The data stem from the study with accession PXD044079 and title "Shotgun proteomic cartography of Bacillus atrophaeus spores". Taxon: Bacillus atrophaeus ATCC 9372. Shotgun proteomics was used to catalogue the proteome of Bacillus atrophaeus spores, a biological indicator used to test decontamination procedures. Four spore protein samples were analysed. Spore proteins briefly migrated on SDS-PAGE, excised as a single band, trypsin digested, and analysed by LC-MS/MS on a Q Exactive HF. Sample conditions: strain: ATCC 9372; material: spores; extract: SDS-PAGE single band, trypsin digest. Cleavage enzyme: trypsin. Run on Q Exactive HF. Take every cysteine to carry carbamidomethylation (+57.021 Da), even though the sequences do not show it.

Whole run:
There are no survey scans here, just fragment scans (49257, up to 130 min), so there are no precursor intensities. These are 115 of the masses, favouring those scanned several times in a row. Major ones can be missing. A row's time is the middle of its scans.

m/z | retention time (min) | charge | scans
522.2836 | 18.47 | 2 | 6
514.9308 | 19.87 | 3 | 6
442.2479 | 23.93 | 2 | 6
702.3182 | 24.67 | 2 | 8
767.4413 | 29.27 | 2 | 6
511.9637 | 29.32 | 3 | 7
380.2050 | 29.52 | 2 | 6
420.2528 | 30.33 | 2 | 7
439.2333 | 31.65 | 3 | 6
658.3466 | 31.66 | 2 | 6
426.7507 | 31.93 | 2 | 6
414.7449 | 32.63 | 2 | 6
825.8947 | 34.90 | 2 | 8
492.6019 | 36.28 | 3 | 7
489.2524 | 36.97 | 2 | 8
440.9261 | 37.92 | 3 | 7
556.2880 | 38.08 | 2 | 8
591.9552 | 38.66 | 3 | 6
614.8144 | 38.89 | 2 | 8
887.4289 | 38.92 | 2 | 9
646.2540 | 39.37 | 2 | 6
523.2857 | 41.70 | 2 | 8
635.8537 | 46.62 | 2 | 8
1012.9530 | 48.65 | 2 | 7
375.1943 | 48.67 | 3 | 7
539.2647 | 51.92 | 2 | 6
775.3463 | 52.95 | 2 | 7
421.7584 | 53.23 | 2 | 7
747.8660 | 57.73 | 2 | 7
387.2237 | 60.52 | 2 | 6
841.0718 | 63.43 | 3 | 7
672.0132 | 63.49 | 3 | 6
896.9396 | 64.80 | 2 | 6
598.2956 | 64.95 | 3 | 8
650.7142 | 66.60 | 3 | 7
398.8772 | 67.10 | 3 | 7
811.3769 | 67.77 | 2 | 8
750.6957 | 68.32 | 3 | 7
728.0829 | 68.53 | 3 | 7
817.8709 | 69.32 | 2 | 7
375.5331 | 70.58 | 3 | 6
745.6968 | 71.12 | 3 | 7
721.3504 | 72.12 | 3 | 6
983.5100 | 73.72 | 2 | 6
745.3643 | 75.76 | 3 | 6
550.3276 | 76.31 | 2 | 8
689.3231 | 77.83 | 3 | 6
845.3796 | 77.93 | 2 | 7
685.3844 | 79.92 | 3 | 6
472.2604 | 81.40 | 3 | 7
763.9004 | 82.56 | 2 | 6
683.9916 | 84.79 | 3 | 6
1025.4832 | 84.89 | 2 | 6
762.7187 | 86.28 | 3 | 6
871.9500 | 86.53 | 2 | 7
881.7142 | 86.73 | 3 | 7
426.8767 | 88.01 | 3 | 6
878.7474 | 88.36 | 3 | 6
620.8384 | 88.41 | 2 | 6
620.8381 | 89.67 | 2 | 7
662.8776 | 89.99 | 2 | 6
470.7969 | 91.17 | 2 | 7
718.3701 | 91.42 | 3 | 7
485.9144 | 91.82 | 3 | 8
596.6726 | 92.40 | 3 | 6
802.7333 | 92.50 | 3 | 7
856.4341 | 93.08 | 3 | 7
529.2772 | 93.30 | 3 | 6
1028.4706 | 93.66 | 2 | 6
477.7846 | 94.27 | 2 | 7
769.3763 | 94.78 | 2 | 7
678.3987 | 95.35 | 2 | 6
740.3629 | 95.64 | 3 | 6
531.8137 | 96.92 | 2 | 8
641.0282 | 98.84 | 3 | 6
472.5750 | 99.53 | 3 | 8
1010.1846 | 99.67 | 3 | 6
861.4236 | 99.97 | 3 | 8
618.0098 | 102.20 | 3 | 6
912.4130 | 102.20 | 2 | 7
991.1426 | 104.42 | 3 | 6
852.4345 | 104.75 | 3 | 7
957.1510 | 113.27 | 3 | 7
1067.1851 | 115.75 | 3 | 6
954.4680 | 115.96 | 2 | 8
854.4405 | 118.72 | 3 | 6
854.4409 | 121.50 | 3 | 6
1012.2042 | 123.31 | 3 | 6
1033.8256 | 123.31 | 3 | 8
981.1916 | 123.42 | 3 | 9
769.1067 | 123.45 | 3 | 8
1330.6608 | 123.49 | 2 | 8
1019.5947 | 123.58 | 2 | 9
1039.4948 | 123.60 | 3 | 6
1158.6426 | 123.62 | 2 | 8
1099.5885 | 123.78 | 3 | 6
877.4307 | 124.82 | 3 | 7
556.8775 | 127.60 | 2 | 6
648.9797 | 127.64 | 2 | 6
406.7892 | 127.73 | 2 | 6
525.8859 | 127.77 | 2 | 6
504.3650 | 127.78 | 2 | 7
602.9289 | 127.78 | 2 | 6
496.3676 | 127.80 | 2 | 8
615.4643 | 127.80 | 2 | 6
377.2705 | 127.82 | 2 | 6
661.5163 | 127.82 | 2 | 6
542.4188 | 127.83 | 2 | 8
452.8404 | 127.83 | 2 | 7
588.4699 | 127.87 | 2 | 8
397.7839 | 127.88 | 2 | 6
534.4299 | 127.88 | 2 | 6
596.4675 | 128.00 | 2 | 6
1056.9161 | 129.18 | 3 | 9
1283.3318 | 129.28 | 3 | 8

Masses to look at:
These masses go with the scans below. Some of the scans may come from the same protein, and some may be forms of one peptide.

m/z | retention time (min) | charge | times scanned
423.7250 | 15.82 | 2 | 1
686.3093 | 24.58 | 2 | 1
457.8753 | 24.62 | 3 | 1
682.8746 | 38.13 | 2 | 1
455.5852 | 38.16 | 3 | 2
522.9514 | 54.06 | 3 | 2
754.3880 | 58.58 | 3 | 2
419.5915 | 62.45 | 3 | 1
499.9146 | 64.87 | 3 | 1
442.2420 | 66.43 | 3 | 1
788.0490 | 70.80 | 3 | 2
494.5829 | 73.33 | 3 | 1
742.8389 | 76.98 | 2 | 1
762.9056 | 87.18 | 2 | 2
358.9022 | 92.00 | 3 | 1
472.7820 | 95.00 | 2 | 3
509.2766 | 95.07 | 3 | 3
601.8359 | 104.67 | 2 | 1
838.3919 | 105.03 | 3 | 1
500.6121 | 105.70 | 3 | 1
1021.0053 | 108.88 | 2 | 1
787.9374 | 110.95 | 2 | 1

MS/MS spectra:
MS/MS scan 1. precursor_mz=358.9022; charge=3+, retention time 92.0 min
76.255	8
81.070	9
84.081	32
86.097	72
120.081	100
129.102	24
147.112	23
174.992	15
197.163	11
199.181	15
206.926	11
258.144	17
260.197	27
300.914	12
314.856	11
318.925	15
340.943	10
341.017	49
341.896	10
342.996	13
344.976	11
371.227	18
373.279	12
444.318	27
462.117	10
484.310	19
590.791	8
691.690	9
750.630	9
Peak labels: y1 (147.112) | y2 (260.197) | y3 (373.279) | y4 (444.318) | b2 (258.144) | b3 (371.227) | b4 (484.310) | y1-H2O (129.102) | immonium K-NH3 (84.081) | immonium L/I (86.097) | immonium F (120.081)
First choice: KELIFAILK 99%
Protein: Transcription termination factor Rho (rho, A0ABM5M231)

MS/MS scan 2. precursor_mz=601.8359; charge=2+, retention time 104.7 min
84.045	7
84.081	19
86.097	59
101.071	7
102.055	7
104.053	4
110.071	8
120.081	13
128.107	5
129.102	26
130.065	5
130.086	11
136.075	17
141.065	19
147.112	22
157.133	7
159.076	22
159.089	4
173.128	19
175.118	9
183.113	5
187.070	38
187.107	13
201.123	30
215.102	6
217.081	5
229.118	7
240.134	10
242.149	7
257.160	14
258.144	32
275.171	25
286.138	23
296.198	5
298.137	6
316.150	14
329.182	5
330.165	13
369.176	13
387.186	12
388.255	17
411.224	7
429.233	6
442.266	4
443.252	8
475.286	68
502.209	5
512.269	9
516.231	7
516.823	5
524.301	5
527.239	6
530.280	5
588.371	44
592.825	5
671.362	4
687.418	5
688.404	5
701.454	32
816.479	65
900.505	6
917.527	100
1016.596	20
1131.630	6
Peak labels: y1 (147.112) | y2 (275.171) | y3 (388.255) | y4 (475.286) | y5 (588.371) | y6 (701.454) | y7 (816.479) | y8 (917.527) | y9 (1016.596) | y10 (1131.630) | b2 (187.070) | b3 (286.138) | b4 (387.186) | b5 (502.209) | y1-H2O (129.102) | y1-NH3 (130.086) | y2-H2O (257.160) | y8-NH3 (900.505) | b4-H2O (369.176) | a2 (159.076) | a3 (258.144) | prec-H2O^2 (592.825) | int VT-CO (173.128) | int VT-H2O (183.113) | int DV-CO (187.107) | int VT (201.123) | int DV (215.102) | int TD (217.081) | int DL (229.118) | int LQ (242.149) | int DVT-H2O (298.137) | int DVT (316.150) | int SLQ (329.182) | int TDL (330.165) | int VTDL (429.233) | int LSLQ (442.266) | int TDLL (443.252) | immonium Q-NH3 (84.045) | immonium K-NH3 (84.081) | immonium L/I (86.097) | immonium Q (101.071)
First choice: ADVTDLLSLQK 99%
Protein: Dihydrolipoamide acetyltransferase component of pyruvate dehydrogenase complex (BATR1942_01650, A0ABM5LTZ1)

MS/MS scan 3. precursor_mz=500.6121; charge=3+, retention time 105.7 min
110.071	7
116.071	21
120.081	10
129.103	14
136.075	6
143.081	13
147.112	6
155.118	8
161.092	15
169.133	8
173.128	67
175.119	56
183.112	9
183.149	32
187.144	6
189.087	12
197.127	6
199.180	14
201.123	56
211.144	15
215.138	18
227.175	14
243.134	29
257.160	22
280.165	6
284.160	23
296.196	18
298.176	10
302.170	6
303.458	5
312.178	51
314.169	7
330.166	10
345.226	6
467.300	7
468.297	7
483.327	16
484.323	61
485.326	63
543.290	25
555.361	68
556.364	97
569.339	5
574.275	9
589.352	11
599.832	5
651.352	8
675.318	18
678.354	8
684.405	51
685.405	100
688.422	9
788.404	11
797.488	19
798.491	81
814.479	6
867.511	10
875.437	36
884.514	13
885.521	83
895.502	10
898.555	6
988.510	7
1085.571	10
Peak labels: y1 (175.119) | y2 (312.178) | y4 (574.275) | y5 (675.318) | y6 (788.404) | y7 (875.437) | y8 (988.510) | y9 (1085.571) | y9^2 (543.290) | y10^2 (599.832) | b2 (189.087) | b3 (302.170) | b3-H2O (284.160) | a2 (161.092) | int PLS-H2O (280.165) | int PLS (298.176) | immonium H (110.071) | immonium F (120.081)
First choice: STILPLSLTFDHR 99%
Protein: Dihydrolipoamide acetyltransferase component of pyruvate dehydrogenase complex (BATR1942_01650, A0ABM5LTZ1)
Probably co-isolated: SGIFKAPIVTDILK, charge 3, m/z 501.30; its peaks: y1 (147.112) | y5 (589.352) | y6 (688.422) | b8 (814.479) | y8 (898.555)

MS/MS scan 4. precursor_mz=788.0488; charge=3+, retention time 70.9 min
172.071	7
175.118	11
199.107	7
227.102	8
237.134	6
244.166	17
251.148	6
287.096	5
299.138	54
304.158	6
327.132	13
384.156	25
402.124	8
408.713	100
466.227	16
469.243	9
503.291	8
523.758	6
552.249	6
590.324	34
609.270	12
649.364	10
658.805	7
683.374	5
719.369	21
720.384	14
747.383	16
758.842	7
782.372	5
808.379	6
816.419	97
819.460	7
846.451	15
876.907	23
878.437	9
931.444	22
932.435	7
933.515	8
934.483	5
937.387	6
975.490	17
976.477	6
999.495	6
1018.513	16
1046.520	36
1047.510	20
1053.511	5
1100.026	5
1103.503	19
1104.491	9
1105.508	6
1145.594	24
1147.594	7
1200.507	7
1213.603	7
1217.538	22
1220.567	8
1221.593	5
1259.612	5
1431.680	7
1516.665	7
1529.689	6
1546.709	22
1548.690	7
Peak labels: y1 (175.118) | y2 (304.158) | y4 (503.291) | y5 (590.324) | y6 (719.369) | y7 (816.419) | y7^2 (408.713) | y8 (931.444) | y8^2 (466.227) | y10 (1103.503) | y10^2 (552.249) | y11 (1217.538) | y11^2 (609.270) | y12^2 (658.805) | y14 (1516.665) | y14^2 (758.842) | y15^2 (808.379) | y16^2 (876.907) | y19^2 (1018.513) | y20^2 (1100.026) | b2 (327.132) | b3 (384.156) | b6 (747.383) | b7 (846.451) | b8 (975.490) | b9 (1046.520) | b10 (1145.594) | b13 (1431.680) | b14 (1546.709) | y11-NH3 (1200.507) | b14-NH3 (1529.689) | a2 (299.138) | prec-NH3^3 (782.372) | int NG (172.071) | int PE-CO (199.107) | int PE (227.102) | int HV (237.134) | int LH (251.148) | int NGD (287.096) | int NGDD (402.124)
First choice: YYGLLHVEAVNGDDPESAKER 99%
Protein: Transcription termination factor Rho (rho, A0ABM5M231)

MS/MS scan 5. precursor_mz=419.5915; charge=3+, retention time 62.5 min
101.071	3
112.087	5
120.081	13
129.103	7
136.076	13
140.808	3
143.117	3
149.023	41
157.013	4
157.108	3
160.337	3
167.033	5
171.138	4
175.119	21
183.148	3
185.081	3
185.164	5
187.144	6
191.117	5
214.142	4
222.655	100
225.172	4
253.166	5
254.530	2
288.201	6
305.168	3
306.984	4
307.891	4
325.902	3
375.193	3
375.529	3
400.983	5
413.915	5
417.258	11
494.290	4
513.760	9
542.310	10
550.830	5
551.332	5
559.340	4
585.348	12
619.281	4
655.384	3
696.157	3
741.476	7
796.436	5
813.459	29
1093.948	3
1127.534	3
Peak labels: y1 (175.119) | y3^2 (222.655) | y8^2 (494.290) | y9^2 (550.830) | b3 (417.258) | b5 (585.348) | b7 (813.459) | y1-H2O (157.108) | y3-NH3^2 (214.142) | y5-NH3 (655.384) | b2-NH3 (253.166) | b7-NH3 (796.436) | prec-NH3^3 (413.915) | immonium R-NH3 (112.087) | immonium F (120.081) | y9^2+i (551.332)
First choice: RIFPAIDIRR 99%
Protein: Transcription termination factor Rho (rho, A0ABM5M231)

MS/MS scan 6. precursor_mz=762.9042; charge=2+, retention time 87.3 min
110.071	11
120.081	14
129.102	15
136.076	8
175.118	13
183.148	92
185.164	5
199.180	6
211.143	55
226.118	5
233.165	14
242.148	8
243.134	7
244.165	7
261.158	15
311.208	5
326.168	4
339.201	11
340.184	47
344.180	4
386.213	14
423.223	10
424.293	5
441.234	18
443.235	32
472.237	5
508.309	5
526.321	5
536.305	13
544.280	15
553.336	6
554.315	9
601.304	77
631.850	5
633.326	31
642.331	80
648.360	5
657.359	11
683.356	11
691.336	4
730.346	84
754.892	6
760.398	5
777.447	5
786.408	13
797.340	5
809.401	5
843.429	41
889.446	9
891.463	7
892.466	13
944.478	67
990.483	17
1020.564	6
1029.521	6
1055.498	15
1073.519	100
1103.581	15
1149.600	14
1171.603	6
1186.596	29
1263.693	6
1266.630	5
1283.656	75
Peak labels: y1 (175.118) | y4 (386.213) | y5 (443.235) | y6 (544.280) | y7 (601.304) | y8 (730.346) | y9 (843.429) | y10 (944.478) | y11 (1073.519) | y12 (1186.596) | y13 (1283.656) | y13^2 (642.331) | b3 (242.148) | b4 (339.201) | y13-NH3 (1266.630) | y13-H2O^2 (633.326) | b8-H2O (777.447) | a4 (311.208) | int IP-CO (183.148) | int IP (211.143) | int IE (243.134) | int IET-H2O (326.168) | int PIE (340.184) | int IET (344.180) | int PIET (441.234) | int PIETL (554.315) | int PIETLE (683.356)
First choice: AGIPIETLEGTGPGGR 99%
Protein: Dihydrolipoamide acetyltransferase component of pyruvate dehydrogenase complex (BATR1942_01650, A0ABM5LTZ1)

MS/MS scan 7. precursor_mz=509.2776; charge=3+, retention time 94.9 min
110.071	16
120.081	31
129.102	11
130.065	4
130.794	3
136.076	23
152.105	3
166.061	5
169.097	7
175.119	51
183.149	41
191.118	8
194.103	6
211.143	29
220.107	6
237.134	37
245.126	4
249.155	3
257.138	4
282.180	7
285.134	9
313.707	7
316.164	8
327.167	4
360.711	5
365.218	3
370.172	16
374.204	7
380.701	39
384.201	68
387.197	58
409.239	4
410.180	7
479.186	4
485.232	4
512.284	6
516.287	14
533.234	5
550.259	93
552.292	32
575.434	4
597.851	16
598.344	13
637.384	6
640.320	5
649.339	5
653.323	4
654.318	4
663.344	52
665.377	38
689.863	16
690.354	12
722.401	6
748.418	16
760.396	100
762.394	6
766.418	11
Peak labels: y1 (175.119) | y3 (387.197) | y3^2 (194.103) | y4 (550.259) | y5 (663.344) | y6 (760.396) | y6^2 (380.701) | b2 (237.134) | b3 (384.201) | b5 (552.292) | b6 (665.377) | b7 (766.418) | y3-NH3 (370.172) | y4-NH3 (533.234) | b7-H2O (748.418) | a6 (637.384) | int PA (169.097) | int PL-CO (183.149) | int PL (211.143) | int FP (245.126) | int HF-CO (257.138) | int PAL (282.180) | int HF (285.134) | int FPA (316.164) | int PLY (374.204) | immonium H (110.071) | immonium F (120.081) | immonium Y (136.076)
First choice: VHFPALTPLYPDR 99%
Protein: Transcription termination factor Rho (rho, A0ABM5M231)

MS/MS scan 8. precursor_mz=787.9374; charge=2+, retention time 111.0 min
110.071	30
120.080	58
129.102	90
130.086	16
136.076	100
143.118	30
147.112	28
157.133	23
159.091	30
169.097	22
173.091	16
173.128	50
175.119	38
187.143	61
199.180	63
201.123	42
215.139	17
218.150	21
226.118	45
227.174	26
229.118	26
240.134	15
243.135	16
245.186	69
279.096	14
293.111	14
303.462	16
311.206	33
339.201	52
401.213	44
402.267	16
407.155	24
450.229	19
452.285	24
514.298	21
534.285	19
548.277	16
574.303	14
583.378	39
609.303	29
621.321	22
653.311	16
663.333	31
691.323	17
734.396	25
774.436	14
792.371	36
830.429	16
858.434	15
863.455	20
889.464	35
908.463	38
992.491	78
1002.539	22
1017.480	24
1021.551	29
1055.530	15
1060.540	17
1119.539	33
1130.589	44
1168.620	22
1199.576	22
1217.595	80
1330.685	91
Peak labels: y2 (245.186) | y6 (583.378) | b2 (201.123) | b5 (621.321) | b6 (734.396) | b7 (863.455) | b8 (992.491) | b11 (1217.595) | b11^2 (609.303) | b12 (1330.685) | y2-H2O (227.174) | b3-H2O (311.206) | b11-H2O (1199.576) | a2 (173.128) | int PAG (226.118) | int PAGL (339.201) | int PAGLI (452.285) | immonium Y (136.076)
First choice: TVKEYLEEPAGLIL 99%
Protein: Dihydrolipoamide acetyltransferase component of pyruvate dehydrogenase complex (BATR1942_01650, A0ABM5LTZ1)
Probably co-isolated: YDQFIDEYVALAK, charge 2, m/z 787.89; its peaks: y1 (147.112) | y2 (218.150) | b2 (279.096) | y4 (402.267) | b3 (407.155) | y8 (908.463) | y9 (1021.551) | y10 (1168.620)

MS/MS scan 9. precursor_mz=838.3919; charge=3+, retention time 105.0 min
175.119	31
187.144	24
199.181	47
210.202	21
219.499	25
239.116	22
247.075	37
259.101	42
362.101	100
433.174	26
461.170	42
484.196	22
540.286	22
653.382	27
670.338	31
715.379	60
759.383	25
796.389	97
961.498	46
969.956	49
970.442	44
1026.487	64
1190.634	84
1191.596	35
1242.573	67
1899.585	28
Peak labels: y1 (175.119) | y4 (540.286) | y5 (653.382) | y11 (1242.573) | y13^2 (759.383) | y16^2 (969.956) | y17^2 (1026.487) | b2 (247.075) | b3 (362.101) | b4 (461.170) | a4 (433.174)
First choice: MDDVIYEEFKGTGNMELHLDR as its M+1 isotope 90%
Protein: Transcription termination factor Rho (rho, A0ABM5M231)

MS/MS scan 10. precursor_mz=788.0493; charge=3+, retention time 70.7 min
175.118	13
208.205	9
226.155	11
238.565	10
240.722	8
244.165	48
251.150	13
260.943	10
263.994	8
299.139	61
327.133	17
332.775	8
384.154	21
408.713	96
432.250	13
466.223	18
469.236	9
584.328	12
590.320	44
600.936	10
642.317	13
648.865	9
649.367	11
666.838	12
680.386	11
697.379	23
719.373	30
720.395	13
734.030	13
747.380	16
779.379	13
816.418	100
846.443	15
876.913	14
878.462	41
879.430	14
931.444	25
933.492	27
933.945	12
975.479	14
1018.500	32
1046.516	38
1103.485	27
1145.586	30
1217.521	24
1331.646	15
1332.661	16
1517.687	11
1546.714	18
Same precursor as scan 4 and at about the same time. Recurring here: that scan's y7, y7^2, y8, y8^2, y10, y11, y16^2 and y19^2.
Peak labels: y1 (175.118) | y3 (432.250) | y5 (590.320) | y6 (719.373) | y7 (816.418) | y7^2 (408.713) | y8 (931.444) | y8^2 (466.223) | y10 (1103.485) | y11 (1217.521) | y16^2 (876.913) | y19^2 (1018.500) | b2 (327.133) | b3 (384.154) | b6 (747.380) | b7 (846.443) | b8 (975.479) | b9 (1046.516) | b10 (1145.586) | b14 (1546.714) | a2 (299.139) | int LH (251.150)
First choice: YYGLLHVEAVNGDDPESAKER 99%
Protein: Transcription termination factor Rho (rho, A0ABM5M231)

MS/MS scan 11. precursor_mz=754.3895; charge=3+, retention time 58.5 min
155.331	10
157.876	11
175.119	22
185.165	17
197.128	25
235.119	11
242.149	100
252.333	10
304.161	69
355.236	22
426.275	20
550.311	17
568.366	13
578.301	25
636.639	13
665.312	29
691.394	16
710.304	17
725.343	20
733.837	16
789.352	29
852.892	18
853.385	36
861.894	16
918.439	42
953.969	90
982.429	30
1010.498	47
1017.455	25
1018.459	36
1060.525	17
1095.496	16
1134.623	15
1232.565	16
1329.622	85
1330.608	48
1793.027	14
Peak labels: y1 (175.119) | y2 (304.161) | y5 (710.304) | y8 (982.429) | y9 (1095.496) | y10 (1232.565) | y11 (1329.622) | y11^2 (665.312) | y12^2 (733.837) | y14^2 (861.894) | y15^2 (918.439) | y16^2 (953.969) | y17^2 (1010.498) | b3 (242.149) | b4 (355.236) | b5 (426.275) | y12-NH3^2 (725.343) | y13-NH3^2 (789.352) | y14-H2O^2 (852.892) | y14-NH3^2 (853.385) | int HP (235.119)
First choice: AAVLALQQHPHLNSAYQDER 99%
Protein: Dihydrolipoamide acetyltransferase component of pyruvate dehydrogenase complex (BATR1942_01650, A0ABM5LTZ1)

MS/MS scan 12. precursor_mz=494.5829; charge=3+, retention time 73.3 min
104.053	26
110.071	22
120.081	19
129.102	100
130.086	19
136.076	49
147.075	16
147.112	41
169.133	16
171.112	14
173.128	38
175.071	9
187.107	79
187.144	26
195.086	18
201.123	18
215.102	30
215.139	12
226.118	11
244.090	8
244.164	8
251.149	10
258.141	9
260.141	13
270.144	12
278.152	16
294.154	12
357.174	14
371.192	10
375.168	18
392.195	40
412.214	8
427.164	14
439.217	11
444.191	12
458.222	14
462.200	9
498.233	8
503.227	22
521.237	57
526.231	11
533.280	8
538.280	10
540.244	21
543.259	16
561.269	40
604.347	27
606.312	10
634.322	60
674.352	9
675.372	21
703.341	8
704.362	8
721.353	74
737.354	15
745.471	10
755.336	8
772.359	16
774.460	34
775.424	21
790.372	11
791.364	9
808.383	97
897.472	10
Peak labels: y1 (147.112) | y2 (278.152) | y3 (392.195) | y4 (521.237) | y5 (634.322) | y6 (721.353) | y7 (808.383) | b2 (260.141) | b3 (375.168) | b5 (561.269) | b6 (674.352) | y1-H2O (129.102) | y1-NH3 (130.086) | y4-H2O (503.227) | y6-H2O (703.341) | y7-H2O (790.372) | y7-NH3 (791.364) | b5-H2O (543.259) | int LEN (357.174) | immonium M (104.053)
First choice: MKDVSISSLENMK 95%
Protein: Transcription termination factor Rho (rho, A0ABM5M231)

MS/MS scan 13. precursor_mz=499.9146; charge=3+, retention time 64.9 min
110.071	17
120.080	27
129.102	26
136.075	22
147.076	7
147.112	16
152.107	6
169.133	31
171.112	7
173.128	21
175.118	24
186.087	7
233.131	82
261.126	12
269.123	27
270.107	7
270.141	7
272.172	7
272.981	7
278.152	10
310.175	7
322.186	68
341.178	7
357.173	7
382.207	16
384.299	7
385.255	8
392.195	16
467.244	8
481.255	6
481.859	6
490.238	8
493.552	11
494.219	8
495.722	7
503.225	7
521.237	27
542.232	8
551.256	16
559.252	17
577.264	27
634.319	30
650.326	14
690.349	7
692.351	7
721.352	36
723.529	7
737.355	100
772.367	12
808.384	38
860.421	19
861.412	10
Relative to scan 12, this peptide measures about 16.00 Da heavier. Shared peaks include that scan's y1, y2, y3, y4, y5, y6 and y7. Shifted by that mass: scan 12's b5 to 577.264, b6 to 690.349.
Peak labels: y1 (147.112) | y2 (278.152) | y3 (392.195) | y4 (521.237) | y4^2 (261.126) | y5 (634.319) | y6 (721.352) | y7 (808.384) | b5 (577.264) | b6 (690.349) | y1-H2O (129.102) | y4-H2O (503.225) | b5-H2O (559.252) | int LEN (357.173)
First choice: M(+15.99)KDVSISSLENMK 99%
Protein: Transcription termination factor Rho (rho, A0ABM5M231)

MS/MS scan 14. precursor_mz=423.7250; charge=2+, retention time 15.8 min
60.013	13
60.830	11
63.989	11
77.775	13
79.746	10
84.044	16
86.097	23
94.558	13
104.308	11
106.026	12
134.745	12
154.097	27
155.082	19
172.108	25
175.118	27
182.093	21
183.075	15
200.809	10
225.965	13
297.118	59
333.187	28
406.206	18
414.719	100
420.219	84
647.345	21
Peak labels: y1 (175.118) | y3 (333.187) | y4 (420.219) | y6 (647.345) | b2-H2O (182.093) | b2-NH3 (183.075) | b3-NH3 (297.118) | a2 (172.108) | prec-H2O^2 (414.719) | immonium Q-NH3 (84.044) | immonium L/I (86.097)
First choice: QANLSSAR 99%
Protein: Transcription termination factor Rho (rho, A0ABM5M231)

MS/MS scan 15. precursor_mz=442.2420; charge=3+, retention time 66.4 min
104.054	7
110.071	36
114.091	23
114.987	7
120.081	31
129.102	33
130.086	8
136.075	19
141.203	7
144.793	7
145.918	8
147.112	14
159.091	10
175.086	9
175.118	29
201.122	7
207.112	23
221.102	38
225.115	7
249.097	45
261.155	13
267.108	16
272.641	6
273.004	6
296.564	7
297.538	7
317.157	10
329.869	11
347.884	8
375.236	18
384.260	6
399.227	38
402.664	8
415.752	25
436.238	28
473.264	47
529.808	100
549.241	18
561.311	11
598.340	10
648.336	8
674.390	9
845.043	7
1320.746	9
Peak labels: y1 (175.118) | y3 (375.236) | y4 (561.311) | y5 (674.390) | y6^2 (415.752) | y7^2 (473.264) | y8^2 (529.808) | y9^2 (598.340) | y9^3 (399.227) | b2 (267.108) | b2-H2O (249.097) | b5-H2O^2 (317.157) | prec-H2O^3 (436.238) | int SI (201.122) | immonium H (110.071) | immonium W (159.091)
First choice: EHLDRLWSIR 99%
Protein: Transcription termination factor Rho (rho, A0ABM5M231)

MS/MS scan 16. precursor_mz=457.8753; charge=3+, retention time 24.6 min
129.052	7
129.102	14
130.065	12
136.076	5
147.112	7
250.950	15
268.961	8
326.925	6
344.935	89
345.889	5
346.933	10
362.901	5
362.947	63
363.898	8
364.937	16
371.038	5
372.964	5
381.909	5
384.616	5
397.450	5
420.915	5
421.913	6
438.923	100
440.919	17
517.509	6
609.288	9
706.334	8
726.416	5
Peak labels: y1 (147.112) | y5 (609.288) | y6 (706.334) | y1-H2O (129.102)
First choice: KTM(+15.99)SDSPDFAEK 90%
Protein: Transcription termination factor Rho (rho, A0ABM5M231)

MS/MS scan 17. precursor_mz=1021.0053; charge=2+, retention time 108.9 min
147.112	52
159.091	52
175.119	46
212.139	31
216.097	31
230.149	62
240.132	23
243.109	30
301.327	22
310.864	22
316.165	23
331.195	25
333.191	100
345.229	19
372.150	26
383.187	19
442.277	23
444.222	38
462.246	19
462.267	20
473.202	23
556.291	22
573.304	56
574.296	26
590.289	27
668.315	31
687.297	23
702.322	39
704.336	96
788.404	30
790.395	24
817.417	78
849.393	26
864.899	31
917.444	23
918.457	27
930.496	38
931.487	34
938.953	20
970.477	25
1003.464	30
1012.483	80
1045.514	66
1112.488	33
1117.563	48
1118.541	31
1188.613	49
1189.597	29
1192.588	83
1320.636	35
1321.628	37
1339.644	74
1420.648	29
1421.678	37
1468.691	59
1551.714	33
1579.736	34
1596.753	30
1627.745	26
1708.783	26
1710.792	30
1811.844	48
Peak labels: y1 (147.112) | y2 (333.191) | y4 (590.289) | y5 (704.336) | y6 (817.417) | y7 (930.496) | y8 (1045.514) | y9 (1192.588) | y10 (1339.644) | y11 (1468.691) | y12 (1596.753) | y13 (1710.792) | y14 (1811.844) | y15^2 (970.477) | b2 (230.149) | b3 (331.195) | b5 (573.304) | b7 (849.393) | b13^2 (790.395) | b14 (1708.783) | y2-NH3 (316.165) | y3-H2O (444.222) | y5-NH3 (687.297) | y10-H2O (1321.628) | y12-NH3 (1579.736) | b2-H2O (212.139) | b11-NH3 (1320.636) | b15-H2O^2 (938.953) | prec-NH3^2 (1012.483) | int TN (216.097) | int NQ (243.109) | int NQE (372.150) | immonium W (159.091)
First choice: TKTNQEFFDILNQEWK 99%
Protein: Transcription termination factor Rho (rho, A0ABM5M231)

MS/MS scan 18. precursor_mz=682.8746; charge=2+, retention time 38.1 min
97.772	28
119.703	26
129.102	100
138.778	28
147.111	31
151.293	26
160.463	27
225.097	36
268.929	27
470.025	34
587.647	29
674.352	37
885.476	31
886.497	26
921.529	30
Peak labels: y1 (147.111) | y8 (921.529) | b8 (885.476) | y1-H2O (129.102) | prec-NH3^2 (674.352)
First choice: KADEIKEAIYGK 90%
Protein: Integral inner membrane protein (BATR1942_03175, A0ABM5LUN8)

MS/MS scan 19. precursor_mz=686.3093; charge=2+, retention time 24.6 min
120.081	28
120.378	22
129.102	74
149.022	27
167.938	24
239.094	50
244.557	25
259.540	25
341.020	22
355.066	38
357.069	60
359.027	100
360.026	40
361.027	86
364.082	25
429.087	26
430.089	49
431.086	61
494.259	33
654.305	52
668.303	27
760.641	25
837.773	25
Peak labels: y4 (494.259) | y1-H2O (129.102) | prec-CH4SO^2 (654.305) | immonium F (120.081)
First choice: KTM(+15.99)SDSPDFAEK 60%
Protein: Transcription termination factor Rho (rho, A0ABM5M231), if the peptide is right

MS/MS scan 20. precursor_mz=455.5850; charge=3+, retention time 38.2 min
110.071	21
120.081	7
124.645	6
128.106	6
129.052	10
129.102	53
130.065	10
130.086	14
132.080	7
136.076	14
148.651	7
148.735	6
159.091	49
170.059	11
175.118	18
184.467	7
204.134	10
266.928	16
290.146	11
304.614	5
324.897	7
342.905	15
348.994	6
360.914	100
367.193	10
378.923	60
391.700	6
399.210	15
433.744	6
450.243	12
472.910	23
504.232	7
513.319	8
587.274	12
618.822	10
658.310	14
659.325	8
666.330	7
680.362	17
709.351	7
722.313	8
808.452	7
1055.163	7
Peak labels: y2 (204.134) | y3 (367.193) | y6 (680.362) | y7 (808.452) | y11^2 (618.822) | y1-H2O (129.102) | y1-NH3 (130.086) | b7-NH3^2 (399.210) | immonium Y (136.076)
First choice: KADEIKEAIYGK 90%
Protein: Integral inner membrane protein (BATR1942_03175, A0ABM5LUN8)

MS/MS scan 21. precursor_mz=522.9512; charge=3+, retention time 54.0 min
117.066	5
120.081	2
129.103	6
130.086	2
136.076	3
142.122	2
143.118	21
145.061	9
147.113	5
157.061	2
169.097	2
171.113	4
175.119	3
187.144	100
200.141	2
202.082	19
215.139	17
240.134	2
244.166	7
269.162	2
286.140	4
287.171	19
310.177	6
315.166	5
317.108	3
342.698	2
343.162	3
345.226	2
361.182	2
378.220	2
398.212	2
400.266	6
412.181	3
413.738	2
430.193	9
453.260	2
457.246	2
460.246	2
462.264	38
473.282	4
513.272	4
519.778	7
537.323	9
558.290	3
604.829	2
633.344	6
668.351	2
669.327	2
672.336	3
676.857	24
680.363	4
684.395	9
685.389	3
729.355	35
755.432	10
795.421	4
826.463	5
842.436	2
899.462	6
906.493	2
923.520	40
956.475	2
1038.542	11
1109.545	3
Peak labels: y1 (147.113) | y2 (244.166) | y3 (400.266) | y4 (537.323) | y4^2 (269.162) | y5 (684.395) | y5^2 (342.698) | y6 (755.432) | y6^2 (378.220) | y7 (826.463) | y7^2 (413.738) | y8 (923.520) | y8^2 (462.264) | y9 (1038.542) | y9^2 (519.778) | y11^2 (604.829) | y12^2 (633.344) | y13^2 (676.857) | b2 (215.139) | y1-H2O (129.103) | y1-NH3 (130.086) | y8-NH3 (906.493) | y13-NH3^2 (668.351) | a2 (187.144) | int SG-CO (117.066) | int GI-CO (143.118) | int SG (145.061) | int PA (169.097) | int GI (171.113) | int SGG (202.082) | int PAA (240.134) | int GID (286.140) | int LSGG (315.166) | int GGID (343.162) | int PAAFHR (680.363) | immonium F (120.081)
First choice: TLSGGIDPAAFHRPK 99%
Protein: Transcription termination factor Rho (rho, A0ABM5M231)

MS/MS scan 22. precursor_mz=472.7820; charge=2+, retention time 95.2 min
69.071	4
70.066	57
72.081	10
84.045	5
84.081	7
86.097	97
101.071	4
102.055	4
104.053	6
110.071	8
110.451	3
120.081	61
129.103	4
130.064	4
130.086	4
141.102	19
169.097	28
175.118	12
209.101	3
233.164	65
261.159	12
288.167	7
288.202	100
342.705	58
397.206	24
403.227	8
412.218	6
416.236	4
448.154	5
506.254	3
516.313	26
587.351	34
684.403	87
Peak labels: y1 (175.118) | y2 (288.202) | y3 (403.227) | y4 (516.313) | y5 (587.351) | y6 (684.403) | y6^2 (342.705) | y7^2 (416.236) | b2 (261.159) | a2 (233.164) | int PA-CO (141.102) | int PA (169.097) | int PAID (397.206) | immonium P (70.066) | immonium L/I (86.097) | immonium F (120.081)
First choice: IFPAIDIR 99%
Protein: Transcription termination factor Rho (rho, A0ABM5M231)

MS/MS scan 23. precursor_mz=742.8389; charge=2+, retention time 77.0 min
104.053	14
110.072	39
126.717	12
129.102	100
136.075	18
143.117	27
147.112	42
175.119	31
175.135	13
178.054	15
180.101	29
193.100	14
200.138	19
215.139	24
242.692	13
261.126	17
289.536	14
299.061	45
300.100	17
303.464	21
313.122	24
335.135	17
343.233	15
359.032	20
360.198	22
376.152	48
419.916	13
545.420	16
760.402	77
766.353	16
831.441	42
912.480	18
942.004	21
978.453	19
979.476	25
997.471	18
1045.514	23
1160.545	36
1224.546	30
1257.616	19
Peak labels: y1 (175.119) | y3 (360.198) | y7 (760.402) | y8 (831.441) | y11 (1224.546) | b2 (261.126) | b3 (376.152) | y10-CH4SO (1045.514) | y11-CH4SO (1160.545) | immonium M (104.053)
First choice: IM(+15.99)DMM(+15.99)APVGFGQR 75% or IM(+15.99)DM(+15.99)MAPVGFGQR 25%
Localization is not certain.
Protein: Transcription termination factor Rho (rho, A0ABM5M231)

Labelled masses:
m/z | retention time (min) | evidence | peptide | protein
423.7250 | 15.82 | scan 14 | QANLSSAR | rho
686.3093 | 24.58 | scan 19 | KTM(+15.99)SDSPDFAEK (uncertain) | rho, if the peptide is right
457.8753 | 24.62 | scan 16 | KTM(+15.99)SDSPDFAEK | rho
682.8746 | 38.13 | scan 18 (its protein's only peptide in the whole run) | KADEIKEAIYGK | Integral inner membrane protein (A0ABM5LUN8) (rests on one peptide)
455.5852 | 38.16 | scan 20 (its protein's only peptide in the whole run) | KADEIKEAIYGK | Integral inner membrane protein (A0ABM5LUN8) (rests on one peptide)
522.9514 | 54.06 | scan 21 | TLSGGIDPAAFHRPK | rho
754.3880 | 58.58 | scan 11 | AAVLALQQHPHLNSAYQDER | Dihydrolipoamide acetyltransferase component of pyruvate dehydrogenase complex (A0ABM5LTZ1)
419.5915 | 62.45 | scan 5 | RIFPAIDIRR | rho
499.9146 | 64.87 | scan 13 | M(+15.99)KDVSISSLENMK | rho
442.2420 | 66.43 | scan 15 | EHLDRLWSIR | rho
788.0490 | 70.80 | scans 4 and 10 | YYGLLHVEAVNGDDPESAKER | rho
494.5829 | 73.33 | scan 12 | MKDVSISSLENMK | rho
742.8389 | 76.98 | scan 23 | IM(+15.99)DMM(+15.99)APVGFGQR (site uncertain) | rho
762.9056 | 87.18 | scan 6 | AGIPIETLEGTGPGGR | Dihydrolipoamide acetyltransferase component of pyruvate dehydrogenase complex (A0ABM5LTZ1)
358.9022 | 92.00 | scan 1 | KELIFAILK | rho
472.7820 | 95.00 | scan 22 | IFPAIDIR | rho
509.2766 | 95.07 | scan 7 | VHFPALTPLYPDR | rho
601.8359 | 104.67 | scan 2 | ADVTDLLSLQK | Dihydrolipoamide acetyltransferase component of pyruvate dehydrogenase complex (A0ABM5LTZ1)
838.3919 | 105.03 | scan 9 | MDDVIYEEFKGTGNMELHLDR as its M+1 isotope | rho
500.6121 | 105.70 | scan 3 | STILPLSLTFDHR | Dihydrolipoamide acetyltransferase component of pyruvate dehydrogenase complex (A0ABM5LTZ1)
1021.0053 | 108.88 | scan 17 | TKTNQEFFDILNQEWK | rho
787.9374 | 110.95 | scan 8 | TVKEYLEEPAGLIL | Dihydrolipoamide acetyltransferase component of pyruvate dehydrogenase complex (A0ABM5LTZ1)

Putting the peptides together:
- Scans 1, 4, 5, 7, 9, 10, 12, 13, 14, 15, 16, 17, 21, 22 and 23: 13 peptides of Transcription termination factor Rho (rho, A0ABM5M231). These scans cover residues 1-13, 35-43, 112-145, 160-172, 283-297, 326-346, 352-361, 374-395 and 403-426 of its 427 residues. Scan 19 may belong here too.
- Scans 2, 3, 6, 8 and 11: 5 peptides of Dihydrolipoamide acetyltransferase component of pyruvate dehydrogenase complex (BATR1942_01650, A0ABM5LTZ1). These scans cover residues 131-146, 205-215, 238-257, 362-374 and 387-400 of its 400 residues.